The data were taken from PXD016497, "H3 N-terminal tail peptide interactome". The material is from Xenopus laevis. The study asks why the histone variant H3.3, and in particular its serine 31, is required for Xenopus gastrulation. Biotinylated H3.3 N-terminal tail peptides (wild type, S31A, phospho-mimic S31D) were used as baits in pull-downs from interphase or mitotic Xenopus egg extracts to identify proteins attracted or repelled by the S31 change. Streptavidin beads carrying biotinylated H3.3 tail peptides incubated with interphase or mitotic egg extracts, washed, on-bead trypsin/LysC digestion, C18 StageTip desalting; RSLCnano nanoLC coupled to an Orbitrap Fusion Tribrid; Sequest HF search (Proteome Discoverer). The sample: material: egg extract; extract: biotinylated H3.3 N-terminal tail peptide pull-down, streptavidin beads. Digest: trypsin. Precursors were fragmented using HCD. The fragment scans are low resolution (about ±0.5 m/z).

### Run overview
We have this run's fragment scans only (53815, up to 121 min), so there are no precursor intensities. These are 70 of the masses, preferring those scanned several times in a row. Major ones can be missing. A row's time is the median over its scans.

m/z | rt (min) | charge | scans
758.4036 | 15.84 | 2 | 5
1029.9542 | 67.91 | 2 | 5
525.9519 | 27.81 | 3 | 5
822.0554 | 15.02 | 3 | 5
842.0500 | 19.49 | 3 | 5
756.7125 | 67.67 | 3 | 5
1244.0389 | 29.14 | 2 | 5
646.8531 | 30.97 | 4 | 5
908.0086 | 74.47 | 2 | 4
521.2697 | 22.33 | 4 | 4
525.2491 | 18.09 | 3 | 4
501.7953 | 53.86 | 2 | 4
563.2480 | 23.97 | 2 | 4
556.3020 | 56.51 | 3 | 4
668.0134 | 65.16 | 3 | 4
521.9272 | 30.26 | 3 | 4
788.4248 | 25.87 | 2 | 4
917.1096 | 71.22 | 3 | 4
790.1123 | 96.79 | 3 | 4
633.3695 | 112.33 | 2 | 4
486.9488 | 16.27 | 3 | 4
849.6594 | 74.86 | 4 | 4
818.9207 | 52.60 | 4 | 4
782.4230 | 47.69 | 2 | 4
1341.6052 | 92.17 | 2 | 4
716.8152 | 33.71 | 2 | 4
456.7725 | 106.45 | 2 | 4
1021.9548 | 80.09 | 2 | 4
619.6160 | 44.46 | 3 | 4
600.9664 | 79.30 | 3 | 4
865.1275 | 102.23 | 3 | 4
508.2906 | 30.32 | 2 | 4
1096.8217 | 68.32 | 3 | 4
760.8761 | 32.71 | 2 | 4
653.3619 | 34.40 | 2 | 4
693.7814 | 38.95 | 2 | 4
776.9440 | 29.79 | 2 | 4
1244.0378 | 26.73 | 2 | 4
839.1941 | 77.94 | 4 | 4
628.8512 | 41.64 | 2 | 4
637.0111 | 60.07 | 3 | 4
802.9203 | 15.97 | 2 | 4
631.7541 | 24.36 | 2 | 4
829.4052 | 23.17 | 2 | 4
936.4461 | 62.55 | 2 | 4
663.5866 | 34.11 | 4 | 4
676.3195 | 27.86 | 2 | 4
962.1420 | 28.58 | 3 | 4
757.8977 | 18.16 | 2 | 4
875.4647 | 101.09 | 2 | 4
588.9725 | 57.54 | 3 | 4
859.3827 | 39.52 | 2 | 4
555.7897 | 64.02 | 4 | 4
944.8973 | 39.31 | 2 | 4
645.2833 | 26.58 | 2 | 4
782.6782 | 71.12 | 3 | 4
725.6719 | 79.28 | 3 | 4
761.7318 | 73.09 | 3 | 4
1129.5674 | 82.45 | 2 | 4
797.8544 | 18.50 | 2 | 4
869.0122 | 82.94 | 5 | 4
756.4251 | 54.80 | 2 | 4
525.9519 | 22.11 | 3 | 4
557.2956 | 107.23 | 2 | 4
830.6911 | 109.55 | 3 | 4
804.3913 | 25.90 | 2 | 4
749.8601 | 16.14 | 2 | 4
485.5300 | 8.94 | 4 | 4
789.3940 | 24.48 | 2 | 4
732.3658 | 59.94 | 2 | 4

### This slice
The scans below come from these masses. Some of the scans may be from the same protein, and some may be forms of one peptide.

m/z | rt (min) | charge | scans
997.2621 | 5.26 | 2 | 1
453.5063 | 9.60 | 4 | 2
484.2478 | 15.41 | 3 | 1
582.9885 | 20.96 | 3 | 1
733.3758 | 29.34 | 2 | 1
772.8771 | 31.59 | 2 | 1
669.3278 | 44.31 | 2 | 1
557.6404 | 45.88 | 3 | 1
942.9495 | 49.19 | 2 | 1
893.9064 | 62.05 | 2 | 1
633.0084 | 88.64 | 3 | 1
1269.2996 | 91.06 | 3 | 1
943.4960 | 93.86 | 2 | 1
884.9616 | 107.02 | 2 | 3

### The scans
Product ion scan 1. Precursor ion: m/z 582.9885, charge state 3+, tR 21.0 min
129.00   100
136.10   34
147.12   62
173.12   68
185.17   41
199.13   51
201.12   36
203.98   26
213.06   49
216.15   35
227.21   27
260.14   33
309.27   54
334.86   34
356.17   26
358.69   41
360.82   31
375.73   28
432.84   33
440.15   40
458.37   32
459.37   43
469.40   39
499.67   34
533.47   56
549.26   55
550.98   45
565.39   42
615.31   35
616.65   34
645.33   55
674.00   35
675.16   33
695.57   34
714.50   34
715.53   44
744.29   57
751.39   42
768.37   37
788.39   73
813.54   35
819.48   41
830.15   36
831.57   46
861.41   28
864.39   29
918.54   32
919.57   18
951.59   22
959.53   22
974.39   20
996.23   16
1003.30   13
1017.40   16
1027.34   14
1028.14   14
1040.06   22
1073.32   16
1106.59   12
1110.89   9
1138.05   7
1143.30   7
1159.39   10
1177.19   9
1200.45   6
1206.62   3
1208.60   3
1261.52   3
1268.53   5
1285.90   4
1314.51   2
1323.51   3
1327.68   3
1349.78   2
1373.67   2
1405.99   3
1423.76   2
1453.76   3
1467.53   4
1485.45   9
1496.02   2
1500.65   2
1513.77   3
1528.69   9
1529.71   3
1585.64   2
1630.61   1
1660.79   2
Candidate peptides:
  LVREFVSQNNTAQIK (confidence 99%)
Assigned peaks: 129.00 [y1-H2O] | 147.12 [y1] | 185.17 [a2 or b3(2+)] | 213.06 [b2] | 260.14 [y2] | 459.37 [y4] | 645.33 [b5] | 744.29 [b13(2+) or b6] | 768.37 [y13(2+)] | 788.39 [y7] | 831.57 [b7] | 959.53 [b8] | 1003.30 [y9] | 1073.32 [b9]

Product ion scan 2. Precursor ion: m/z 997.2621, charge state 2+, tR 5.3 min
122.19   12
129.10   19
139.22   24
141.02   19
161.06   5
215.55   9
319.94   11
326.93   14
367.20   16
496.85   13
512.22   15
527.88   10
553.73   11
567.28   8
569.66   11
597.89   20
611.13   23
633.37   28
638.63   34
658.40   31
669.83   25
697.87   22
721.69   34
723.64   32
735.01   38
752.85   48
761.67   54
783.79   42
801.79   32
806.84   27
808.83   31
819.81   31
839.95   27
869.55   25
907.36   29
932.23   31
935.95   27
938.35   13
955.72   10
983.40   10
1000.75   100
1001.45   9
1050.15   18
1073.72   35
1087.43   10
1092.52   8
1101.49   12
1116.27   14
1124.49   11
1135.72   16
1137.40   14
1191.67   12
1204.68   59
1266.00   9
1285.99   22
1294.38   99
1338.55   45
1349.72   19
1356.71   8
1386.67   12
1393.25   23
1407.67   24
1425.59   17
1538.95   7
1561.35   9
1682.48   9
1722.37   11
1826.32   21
Candidate peptides: unassigned

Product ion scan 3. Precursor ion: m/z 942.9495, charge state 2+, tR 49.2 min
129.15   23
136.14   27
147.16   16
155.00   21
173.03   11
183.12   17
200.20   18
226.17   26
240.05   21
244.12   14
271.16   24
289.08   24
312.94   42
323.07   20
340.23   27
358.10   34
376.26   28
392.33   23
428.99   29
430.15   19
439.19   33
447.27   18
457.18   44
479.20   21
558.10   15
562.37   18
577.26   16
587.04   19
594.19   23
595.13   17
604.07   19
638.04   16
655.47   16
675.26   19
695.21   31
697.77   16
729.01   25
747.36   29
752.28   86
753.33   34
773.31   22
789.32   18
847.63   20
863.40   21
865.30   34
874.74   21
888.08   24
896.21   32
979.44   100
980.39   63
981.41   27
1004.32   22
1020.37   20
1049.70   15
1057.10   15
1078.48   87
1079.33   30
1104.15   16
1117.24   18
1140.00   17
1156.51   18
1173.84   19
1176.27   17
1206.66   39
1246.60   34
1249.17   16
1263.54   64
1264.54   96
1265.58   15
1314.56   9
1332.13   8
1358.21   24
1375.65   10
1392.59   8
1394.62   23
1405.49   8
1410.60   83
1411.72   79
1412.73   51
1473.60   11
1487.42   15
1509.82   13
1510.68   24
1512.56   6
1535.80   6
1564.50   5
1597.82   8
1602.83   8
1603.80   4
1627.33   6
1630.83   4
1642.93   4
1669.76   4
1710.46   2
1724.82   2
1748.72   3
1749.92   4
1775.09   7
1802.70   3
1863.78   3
Candidate peptides:
  SGSGSVFGQVNLGTDSSGTK (confidence 99%)
Assigned peaks: 147.16 [y1] | 271.16 [b4-H2O] | 289.08 [b4] | 358.10 [b5-H2O] | 457.18 [b6-H2O] | 479.20 [y5] | 577.26 [y6-NH3] | 594.19 [y6] | 604.07 [y12(2+) or b7-H2O] | 695.21 [y7] | 752.28 [y8] | 753.33 [y8+i] | 789.32 [b9-H2O] | 865.30 [y9] | 979.44 [y10] | 980.39 [y10+i] | 1020.37 [b11] | 1078.48 [y11] | 1079.33 [y11+i] | 1206.66 [y12] | 1263.54 [y13] | 1392.59 [y14-H2O] | 1410.60 [y14] | 1411.72 [y14+i] | 1509.82 [y15]

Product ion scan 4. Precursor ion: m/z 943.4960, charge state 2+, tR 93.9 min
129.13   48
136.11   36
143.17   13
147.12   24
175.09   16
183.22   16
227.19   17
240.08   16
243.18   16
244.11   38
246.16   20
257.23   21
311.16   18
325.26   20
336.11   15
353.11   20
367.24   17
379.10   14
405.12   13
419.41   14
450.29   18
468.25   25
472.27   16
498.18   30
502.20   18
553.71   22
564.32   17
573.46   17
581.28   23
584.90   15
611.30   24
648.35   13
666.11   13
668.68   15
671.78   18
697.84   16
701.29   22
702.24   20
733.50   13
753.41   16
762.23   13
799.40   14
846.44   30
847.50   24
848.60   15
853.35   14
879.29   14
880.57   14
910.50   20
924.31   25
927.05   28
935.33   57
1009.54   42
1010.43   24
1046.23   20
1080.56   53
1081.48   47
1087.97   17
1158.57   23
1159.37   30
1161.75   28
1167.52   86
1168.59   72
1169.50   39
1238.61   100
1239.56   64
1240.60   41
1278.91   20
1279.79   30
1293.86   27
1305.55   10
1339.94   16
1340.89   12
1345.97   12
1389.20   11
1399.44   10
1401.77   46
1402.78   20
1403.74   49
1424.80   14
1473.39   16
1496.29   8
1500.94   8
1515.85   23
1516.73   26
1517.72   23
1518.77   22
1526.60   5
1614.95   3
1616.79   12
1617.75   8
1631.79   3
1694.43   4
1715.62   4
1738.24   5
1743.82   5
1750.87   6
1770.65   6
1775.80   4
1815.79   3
Candidate peptides:
  VGLTNYASAYCTGLLLAR (confidence 99%)
Assigned peaks: 129.13 [a2] | 136.11 [imm. Y] | 175.09 [y1] | 246.16 [y2] | 353.11 [b4-H2O] | 468.25 [b5-NH3] | 472.27 [y4] | 648.35 [b6] | 701.29 [b7-H2O] | 846.44 [y8] | 935.33 [precursor-NH3(2+)] | 1009.54 [y9] | 1010.43 [y9+i] | 1080.56 [y10] | 1167.52 [y11] | 1168.59 [y11+i] | 1238.61 [y12] | 1239.56 [y12+i] | 1401.77 [y13] | 1402.78 [y13+i] | 1515.85 [y14] | 1516.73 [y14+i] | 1616.79 [y15] | 1617.75 [y15+i]

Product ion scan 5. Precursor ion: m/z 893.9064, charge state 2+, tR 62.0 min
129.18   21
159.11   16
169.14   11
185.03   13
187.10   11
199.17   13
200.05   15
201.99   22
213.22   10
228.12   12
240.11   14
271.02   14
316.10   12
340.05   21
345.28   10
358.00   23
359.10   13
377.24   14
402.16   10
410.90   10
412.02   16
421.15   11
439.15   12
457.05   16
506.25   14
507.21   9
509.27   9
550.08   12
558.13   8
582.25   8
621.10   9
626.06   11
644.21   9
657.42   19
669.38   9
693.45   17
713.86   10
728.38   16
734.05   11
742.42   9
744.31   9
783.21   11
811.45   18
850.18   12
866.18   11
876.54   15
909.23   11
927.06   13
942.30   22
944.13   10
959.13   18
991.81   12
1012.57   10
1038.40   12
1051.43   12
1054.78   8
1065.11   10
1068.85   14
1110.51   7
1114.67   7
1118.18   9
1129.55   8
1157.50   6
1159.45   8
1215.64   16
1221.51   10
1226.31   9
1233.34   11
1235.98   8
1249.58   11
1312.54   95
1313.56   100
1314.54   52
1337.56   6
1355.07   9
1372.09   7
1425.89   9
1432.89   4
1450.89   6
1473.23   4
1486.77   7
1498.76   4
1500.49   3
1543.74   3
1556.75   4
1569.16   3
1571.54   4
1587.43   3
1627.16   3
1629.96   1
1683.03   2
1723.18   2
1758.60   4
Candidate peptides:
  NSSSVPSWSGEYPFSR (confidence 85%)
Assigned peaks: 159.11 [imm. W] | 185.03 [b2-NH3] | 201.99 [b2] | 271.02 [b3-H2O] | 358.00 [b4-H2O] | 506.25 [y4] | 669.38 [y5] | 942.30 [y8] | 1110.51 [y9-H2O] | 1215.64 [y10] | 1312.54 [y11] | 1498.76 [y13]

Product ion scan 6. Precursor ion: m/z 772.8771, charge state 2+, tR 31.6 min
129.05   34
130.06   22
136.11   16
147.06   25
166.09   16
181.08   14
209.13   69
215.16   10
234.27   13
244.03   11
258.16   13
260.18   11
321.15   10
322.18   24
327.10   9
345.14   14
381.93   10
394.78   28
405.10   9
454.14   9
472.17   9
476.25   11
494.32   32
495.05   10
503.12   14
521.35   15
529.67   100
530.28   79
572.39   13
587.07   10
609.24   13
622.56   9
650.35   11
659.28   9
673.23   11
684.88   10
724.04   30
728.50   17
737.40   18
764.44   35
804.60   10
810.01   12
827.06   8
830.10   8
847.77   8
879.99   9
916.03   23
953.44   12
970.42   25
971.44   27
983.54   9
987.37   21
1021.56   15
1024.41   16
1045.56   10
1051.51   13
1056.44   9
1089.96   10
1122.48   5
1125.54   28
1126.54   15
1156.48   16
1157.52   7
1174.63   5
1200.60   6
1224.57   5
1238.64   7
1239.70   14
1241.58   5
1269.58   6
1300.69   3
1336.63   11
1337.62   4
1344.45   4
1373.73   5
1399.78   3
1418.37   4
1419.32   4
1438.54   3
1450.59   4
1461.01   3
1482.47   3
Candidate peptides:
  AHLTAGVS[Phospho]PQNLEK (confidence 98%)
Assigned peaks: 129.05 [y1-H2O] | 147.06 [y1] | 181.08 [a2] | 209.13 [b2] | 258.16 [y2-H2O] | 322.18 [b3] | 476.25 [b5-H2O] | 494.32 [b5] | 529.67 [b11-H3PO4(2+)] | 650.35 [b7] | 724.04 [precursor-H3PO4(2+)] | 728.50 [y6] | 737.40 [y13(2+)] | 953.44 [y9-H3PO4] | 1024.41 [b10-H2O or y10-H3PO4] | 1051.51 [y9] | 1122.48 [y10] | 1125.54 [y11-H3PO4] | 1126.54 [y11-H3PO4+i] | 1156.48 [b11] | 1157.52 [b11+i] | 1238.64 [y12-H3PO4] | 1241.58 [a12] | 1269.58 [b12] | 1300.69 [b13-H3PO4] | 1336.63 [y12] | 1337.62 [y12+i]

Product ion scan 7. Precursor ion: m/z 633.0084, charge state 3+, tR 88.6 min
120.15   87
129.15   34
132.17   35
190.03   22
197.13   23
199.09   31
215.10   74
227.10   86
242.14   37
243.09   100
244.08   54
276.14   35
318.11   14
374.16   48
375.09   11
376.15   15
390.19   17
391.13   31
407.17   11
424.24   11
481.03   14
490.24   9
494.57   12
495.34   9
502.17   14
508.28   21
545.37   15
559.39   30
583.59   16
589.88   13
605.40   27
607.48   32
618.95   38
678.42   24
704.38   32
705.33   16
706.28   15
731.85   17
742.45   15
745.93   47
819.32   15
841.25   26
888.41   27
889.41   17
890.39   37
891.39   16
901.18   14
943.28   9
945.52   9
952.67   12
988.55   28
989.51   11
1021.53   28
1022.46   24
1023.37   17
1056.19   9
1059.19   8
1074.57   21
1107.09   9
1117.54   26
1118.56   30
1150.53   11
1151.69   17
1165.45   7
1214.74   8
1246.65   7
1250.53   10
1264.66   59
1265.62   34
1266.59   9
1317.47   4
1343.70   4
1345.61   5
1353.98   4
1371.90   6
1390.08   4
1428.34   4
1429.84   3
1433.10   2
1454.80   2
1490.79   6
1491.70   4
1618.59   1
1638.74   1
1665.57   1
Candidate peptides:
  KLTGKDVVFEFPEFQL (confidence 99%)
Assigned peaks: 120.15 [imm. F] | 132.17 [y1] | 242.14 [b2] | 243.09 [y2-NH3] | 390.19 [y3-NH3] | 407.17 [y3] | 494.57 [b9(2+)] | 559.39 [b10(2+)] | 742.45 [b7] | 745.93 [b13(2+)] | 819.32 [b14(2+) or y14-H2O(2+)] | 988.55 [b9] | 989.51 [b9+i] | 1117.54 [b10] | 1246.65 [b11-H2O] | 1264.66 [b11] | 1265.62 [b11+i] | 1343.70 [b12-H2O] | 1490.79 [b13] | 1491.70 [b13+i]

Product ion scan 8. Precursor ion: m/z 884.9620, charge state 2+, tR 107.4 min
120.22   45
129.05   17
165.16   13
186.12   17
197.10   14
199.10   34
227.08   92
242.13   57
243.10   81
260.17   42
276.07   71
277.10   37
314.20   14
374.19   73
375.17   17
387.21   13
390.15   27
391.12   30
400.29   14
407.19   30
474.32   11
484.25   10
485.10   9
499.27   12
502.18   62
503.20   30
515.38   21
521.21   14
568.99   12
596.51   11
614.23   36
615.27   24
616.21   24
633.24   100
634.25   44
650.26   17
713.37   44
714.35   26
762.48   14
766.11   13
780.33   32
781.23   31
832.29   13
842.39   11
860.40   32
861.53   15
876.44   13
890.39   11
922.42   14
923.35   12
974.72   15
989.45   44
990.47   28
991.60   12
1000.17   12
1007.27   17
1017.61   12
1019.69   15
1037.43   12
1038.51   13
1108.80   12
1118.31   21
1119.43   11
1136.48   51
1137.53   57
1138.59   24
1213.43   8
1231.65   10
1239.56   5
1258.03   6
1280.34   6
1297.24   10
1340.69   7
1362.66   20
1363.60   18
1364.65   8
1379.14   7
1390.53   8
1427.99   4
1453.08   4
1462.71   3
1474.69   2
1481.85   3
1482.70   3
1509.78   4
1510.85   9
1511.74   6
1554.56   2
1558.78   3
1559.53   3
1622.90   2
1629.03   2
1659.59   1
Against scan 7, this peptide measures about 128.09 Da lighter. The peaks in common include scan 7's y3. Moved by the same mass: that scan's b7 to 614.23 (b6 here), b9 to 860.40 (b8 here), b10 to 989.45 (b9 here), b11 to 1136.48 (b10 here), b13 to 1362.66 (b12 here).
Candidate peptides:
  LTGKDVVFEFPEFQL (confidence 99%)
Assigned peaks: 197.10 [b2-H2O] | 242.13 [y2-H2O] | 243.10 [y2-NH3] | 260.17 [y2] | 390.15 [y3-NH3] | 400.29 [b4] | 407.19 [y3] | 614.23 [b6] | 616.21 [y5-NH3] | 633.24 [y5] | 634.25 [y5+i] | 713.37 [b7] | 714.35 [b7+i] | 780.33 [y6] | 842.39 [b8-H2O] | 860.40 [b8] | 861.53 [b8+i] | 989.45 [b9] | 990.47 [b9+i] | 1038.51 [y8-H2O] | 1136.48 [b10] | 1362.66 [b12] | 1363.60 [b12+i] | 1509.78 [b13]

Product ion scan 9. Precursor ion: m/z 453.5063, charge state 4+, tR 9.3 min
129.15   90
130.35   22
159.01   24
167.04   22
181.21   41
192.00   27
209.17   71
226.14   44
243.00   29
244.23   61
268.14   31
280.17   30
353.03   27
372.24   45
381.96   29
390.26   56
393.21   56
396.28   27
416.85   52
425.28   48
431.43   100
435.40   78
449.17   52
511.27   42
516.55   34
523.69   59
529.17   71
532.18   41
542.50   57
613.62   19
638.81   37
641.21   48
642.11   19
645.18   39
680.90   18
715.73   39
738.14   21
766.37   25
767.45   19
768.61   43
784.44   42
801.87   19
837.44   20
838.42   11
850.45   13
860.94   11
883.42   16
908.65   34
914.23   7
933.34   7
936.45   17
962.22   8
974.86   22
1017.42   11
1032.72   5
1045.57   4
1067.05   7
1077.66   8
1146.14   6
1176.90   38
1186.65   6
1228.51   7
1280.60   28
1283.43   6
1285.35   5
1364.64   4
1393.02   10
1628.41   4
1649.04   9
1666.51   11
Candidate peptides:
  AHAGIRENPVHEKKPK (confidence 99%)
Assigned peaks: 129.15 [y1-H2O] | 181.21 [a2] | 209.17 [b2] | 244.23 [y2] | 280.17 [b3] | 372.24 [y3] | 425.28 [b8(2+)] | 449.17 [precursor-H2O(4+)] | 523.69 [b10(2+) or b14(3+)] | 738.14 [y12(2+)] | 766.37 [y6 or y13(2+)] | 784.44 [b14(2+)] | 801.87 [y14(2+)] | 1045.57 [b10]

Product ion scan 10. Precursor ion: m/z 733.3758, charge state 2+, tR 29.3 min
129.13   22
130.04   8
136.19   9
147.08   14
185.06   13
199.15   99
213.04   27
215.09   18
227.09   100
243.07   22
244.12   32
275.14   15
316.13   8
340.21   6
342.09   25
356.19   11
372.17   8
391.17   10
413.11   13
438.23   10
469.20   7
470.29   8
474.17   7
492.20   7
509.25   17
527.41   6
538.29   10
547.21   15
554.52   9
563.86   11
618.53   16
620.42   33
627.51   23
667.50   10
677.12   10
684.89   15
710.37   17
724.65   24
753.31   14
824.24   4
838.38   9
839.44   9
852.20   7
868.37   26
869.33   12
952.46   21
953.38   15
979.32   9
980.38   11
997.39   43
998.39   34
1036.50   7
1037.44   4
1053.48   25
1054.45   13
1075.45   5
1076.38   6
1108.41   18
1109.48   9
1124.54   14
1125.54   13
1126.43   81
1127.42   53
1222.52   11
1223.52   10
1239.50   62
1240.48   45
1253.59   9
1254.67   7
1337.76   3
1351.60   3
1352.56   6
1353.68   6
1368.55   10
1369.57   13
Candidate peptides:
  LLIEEDEDAYKK (confidence 99%)
Assigned peaks: 147.08 [y1] | 199.15 [a2] | 227.09 [b2] | 275.14 [y2] | 340.21 [b3] | 438.23 [y3] | 469.20 [b4] | 492.20 [y4-NH3] | 509.25 [y4] | 563.86 [y9(2+)] | 620.42 [y10(2+)] | 753.31 [y6] | 824.24 [b7-H2O] | 868.37 [y7] | 869.33 [y7+i] | 980.38 [y8-NH3] | 997.39 [y8] | 998.39 [y8+i] | 1108.41 [y9-H2O] | 1109.48 [y9-H2O+i] | 1126.43 [y9] | 1127.42 [y9+i] | 1222.52 [y10-NH3] | 1223.52 [y10-NH3+i] | 1239.50 [y10] | 1240.48 [y10+i] | 1352.56 [y11] | 1353.68 [y11+i]

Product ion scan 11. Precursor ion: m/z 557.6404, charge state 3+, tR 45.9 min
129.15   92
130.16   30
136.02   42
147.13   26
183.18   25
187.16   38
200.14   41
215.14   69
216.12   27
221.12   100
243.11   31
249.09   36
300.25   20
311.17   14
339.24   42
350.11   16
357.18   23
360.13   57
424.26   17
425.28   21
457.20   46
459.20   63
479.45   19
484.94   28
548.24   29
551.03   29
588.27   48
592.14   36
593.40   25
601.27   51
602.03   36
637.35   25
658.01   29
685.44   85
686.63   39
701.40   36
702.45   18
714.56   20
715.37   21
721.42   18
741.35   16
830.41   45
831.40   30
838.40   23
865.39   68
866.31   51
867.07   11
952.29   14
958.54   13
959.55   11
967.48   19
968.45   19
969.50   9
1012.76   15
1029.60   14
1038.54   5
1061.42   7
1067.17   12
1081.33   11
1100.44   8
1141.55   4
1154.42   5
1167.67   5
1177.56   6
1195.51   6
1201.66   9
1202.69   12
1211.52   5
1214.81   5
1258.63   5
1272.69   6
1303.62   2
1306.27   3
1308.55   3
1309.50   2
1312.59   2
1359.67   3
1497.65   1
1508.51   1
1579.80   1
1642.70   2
Candidate peptides:
  ELNITAAKEIEVGAGR (confidence 99%)
Assigned peaks: 215.14 [a2] | 243.11 [b2] | 339.24 [b3-H2O] | 357.18 [b3] | 360.13 [y4] | 459.20 [y5] | 551.03 [y11(2+)] | 588.27 [y6] | 601.27 [y12(2+)] | 658.01 [y13(2+)] | 701.40 [y7] | 702.45 [y7+i] | 715.37 [y14(2+)] | 830.41 [y8] | 831.40 [y8+i] | 958.54 [y9] | 1029.60 [y10] | 1100.44 [y11] | 1195.51 [b11-NH3] | 1201.66 [y12]

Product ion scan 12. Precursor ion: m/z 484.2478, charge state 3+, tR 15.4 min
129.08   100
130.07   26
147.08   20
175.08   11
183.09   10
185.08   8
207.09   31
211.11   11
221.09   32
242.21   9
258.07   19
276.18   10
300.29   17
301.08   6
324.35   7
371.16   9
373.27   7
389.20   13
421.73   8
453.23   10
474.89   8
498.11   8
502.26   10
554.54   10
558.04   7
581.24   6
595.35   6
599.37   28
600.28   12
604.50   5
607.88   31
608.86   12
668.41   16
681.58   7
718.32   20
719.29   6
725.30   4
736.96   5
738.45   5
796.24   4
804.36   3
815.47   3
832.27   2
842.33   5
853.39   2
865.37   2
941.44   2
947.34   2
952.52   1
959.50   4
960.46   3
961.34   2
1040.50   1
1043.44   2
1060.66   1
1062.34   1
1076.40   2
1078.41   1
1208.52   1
Candidate peptides: unidentified

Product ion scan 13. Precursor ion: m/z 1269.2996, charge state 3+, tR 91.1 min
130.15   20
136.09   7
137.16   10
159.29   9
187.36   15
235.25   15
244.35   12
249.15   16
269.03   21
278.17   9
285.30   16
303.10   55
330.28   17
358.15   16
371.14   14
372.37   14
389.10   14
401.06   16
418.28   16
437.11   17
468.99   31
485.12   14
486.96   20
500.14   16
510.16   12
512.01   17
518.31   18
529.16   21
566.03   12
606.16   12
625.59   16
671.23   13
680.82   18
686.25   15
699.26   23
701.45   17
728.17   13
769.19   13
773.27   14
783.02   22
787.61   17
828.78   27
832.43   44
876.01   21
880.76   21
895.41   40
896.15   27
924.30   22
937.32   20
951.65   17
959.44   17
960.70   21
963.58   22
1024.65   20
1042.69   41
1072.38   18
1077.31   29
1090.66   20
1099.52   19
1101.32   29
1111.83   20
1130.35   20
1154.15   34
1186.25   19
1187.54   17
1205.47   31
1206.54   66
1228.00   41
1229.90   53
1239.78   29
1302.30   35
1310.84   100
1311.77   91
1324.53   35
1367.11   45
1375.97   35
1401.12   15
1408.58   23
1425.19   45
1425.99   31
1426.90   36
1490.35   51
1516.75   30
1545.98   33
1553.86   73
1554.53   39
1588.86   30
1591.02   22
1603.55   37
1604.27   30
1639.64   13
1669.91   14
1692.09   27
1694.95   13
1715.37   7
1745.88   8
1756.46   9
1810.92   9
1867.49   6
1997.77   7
Candidate peptides:
  IESAQAVEEVEPLPDDYYTRPINLTEVTTLDQR picked at isotope +1 (confidence 95%)
Assigned peaks: 136.09 [imm. Y] | 303.10 [y2] | 330.28 [b3] | 401.06 [b4] | 418.28 [y3] | 529.16 [b5] | 699.26 [b7] | 832.43 [y7] | 951.65 [y16-H2O(2+)] | 960.70 [y16(2+)] | 1090.66 [y18-H2O(2+)] | 1099.52 [y18(2+)] | 1205.47 [y20(2+)] | 1310.84 [y22(2+)] | 1425.19 [y24(2+)] | 1553.86 [y26(2+)] | 1603.55 [y27(2+)]

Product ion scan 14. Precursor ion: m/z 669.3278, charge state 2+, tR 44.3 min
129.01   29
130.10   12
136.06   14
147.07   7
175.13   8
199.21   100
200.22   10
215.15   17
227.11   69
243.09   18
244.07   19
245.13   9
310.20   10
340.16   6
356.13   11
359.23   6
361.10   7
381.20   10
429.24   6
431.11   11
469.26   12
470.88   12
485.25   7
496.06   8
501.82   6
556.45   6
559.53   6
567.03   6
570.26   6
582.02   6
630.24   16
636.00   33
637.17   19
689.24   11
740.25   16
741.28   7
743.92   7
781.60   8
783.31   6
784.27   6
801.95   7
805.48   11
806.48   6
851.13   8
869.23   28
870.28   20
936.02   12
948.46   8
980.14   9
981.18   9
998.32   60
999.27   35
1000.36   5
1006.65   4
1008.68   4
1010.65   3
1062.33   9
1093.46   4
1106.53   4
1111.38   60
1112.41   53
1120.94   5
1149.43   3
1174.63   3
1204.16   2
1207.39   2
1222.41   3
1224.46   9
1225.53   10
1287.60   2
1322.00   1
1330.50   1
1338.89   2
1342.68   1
Relative to scan 10, the neutral mass is about 128.10 Da lighter. Recurring here: scan 10's b2, b3, b4 and y1. Shifted by that mass: that scan's y3 to 310.20 (y2 here), y4 to 381.20 (y3 here), y7 to 740.25 (y6 here), y8 to 869.23 (y7 here), y9 to 998.32 (y8 here).
Candidate peptides:
  LLIEEDEDAYK (confidence 99%)
Assigned peaks: 129.01 [y1-H2O] | 136.06 [imm. Y] | 147.07 [y1] | 199.21 [a2] | 227.11 [b2] | 310.20 [y2] | 340.16 [b3] | 381.20 [y3] | 469.26 [b4] | 496.06 [y4] | 570.26 [a5] | 740.25 [y6] | 741.28 [y6+i] | 869.23 [y7] | 870.28 [y7+i] | 998.32 [y8] | 999.27 [y8+i] | 1093.46 [y9-H2O] | 1111.38 [y9] | 1112.41 [y9+i] | 1207.39 [y10-NH3] | 1224.46 [y10]

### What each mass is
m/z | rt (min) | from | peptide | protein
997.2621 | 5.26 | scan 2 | unlabelled | -
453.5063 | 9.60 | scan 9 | AHAGIRENPVHEKKPK | rpl5-a (or a close relative)
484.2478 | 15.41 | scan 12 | unlabelled | -
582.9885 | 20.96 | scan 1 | LVREFVSQNNTAQIK | vac14
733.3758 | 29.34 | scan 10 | LLIEEDEDAYKK | a variant or close relative of rpl5-a
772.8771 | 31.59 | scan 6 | AHLTAGVS[Phospho]PQNLEK | mcm3ap.L
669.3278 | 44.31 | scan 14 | LLIEEDEDAYK | a variant or close relative of rpl5-a
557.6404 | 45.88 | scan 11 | ELNITAAKEIEVGAGR | rps7
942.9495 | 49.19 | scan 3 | SGSGSVFGQVNLGTDSSGTK | mcm3ap.L
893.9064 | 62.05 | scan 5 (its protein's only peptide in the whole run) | NSSSVPSWSGEYPFSR | znf217.L (rests on one peptide)
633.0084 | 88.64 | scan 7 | KLTGKDVVFEFPEFQL | rps7
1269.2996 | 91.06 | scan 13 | IESAQAVEEVEPLPDDYYTRPINLTEVTTLDQR picked at isotope +1 | a variant or close relative of dctn4.S
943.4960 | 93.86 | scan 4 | VGLTNYASAYCTGLLLAR | a variant or close relative of rpl5-a
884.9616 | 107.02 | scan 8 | LTGKDVVFEFPEFQL | rps7

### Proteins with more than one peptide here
- Scans 3 and 6: 2 peptides of Germinal-center associated nuclear protein (mcm3ap.L, A0A1L8EWK2). These scans cover residues 468-487 and 753-766 of its 2371 residues.
- Scans 4, 9, 10 and 14: 4 peptides of Large ribosomal subunit protein uL18A (rpl5-a, P15125) or of its close relatives.
- Scans 7, 8 and 11: 3 peptides of Small ribosomal subunit protein eS7 (rps7, P02362). These scans cover residues 42-57 and 179-194 of its 194 residues.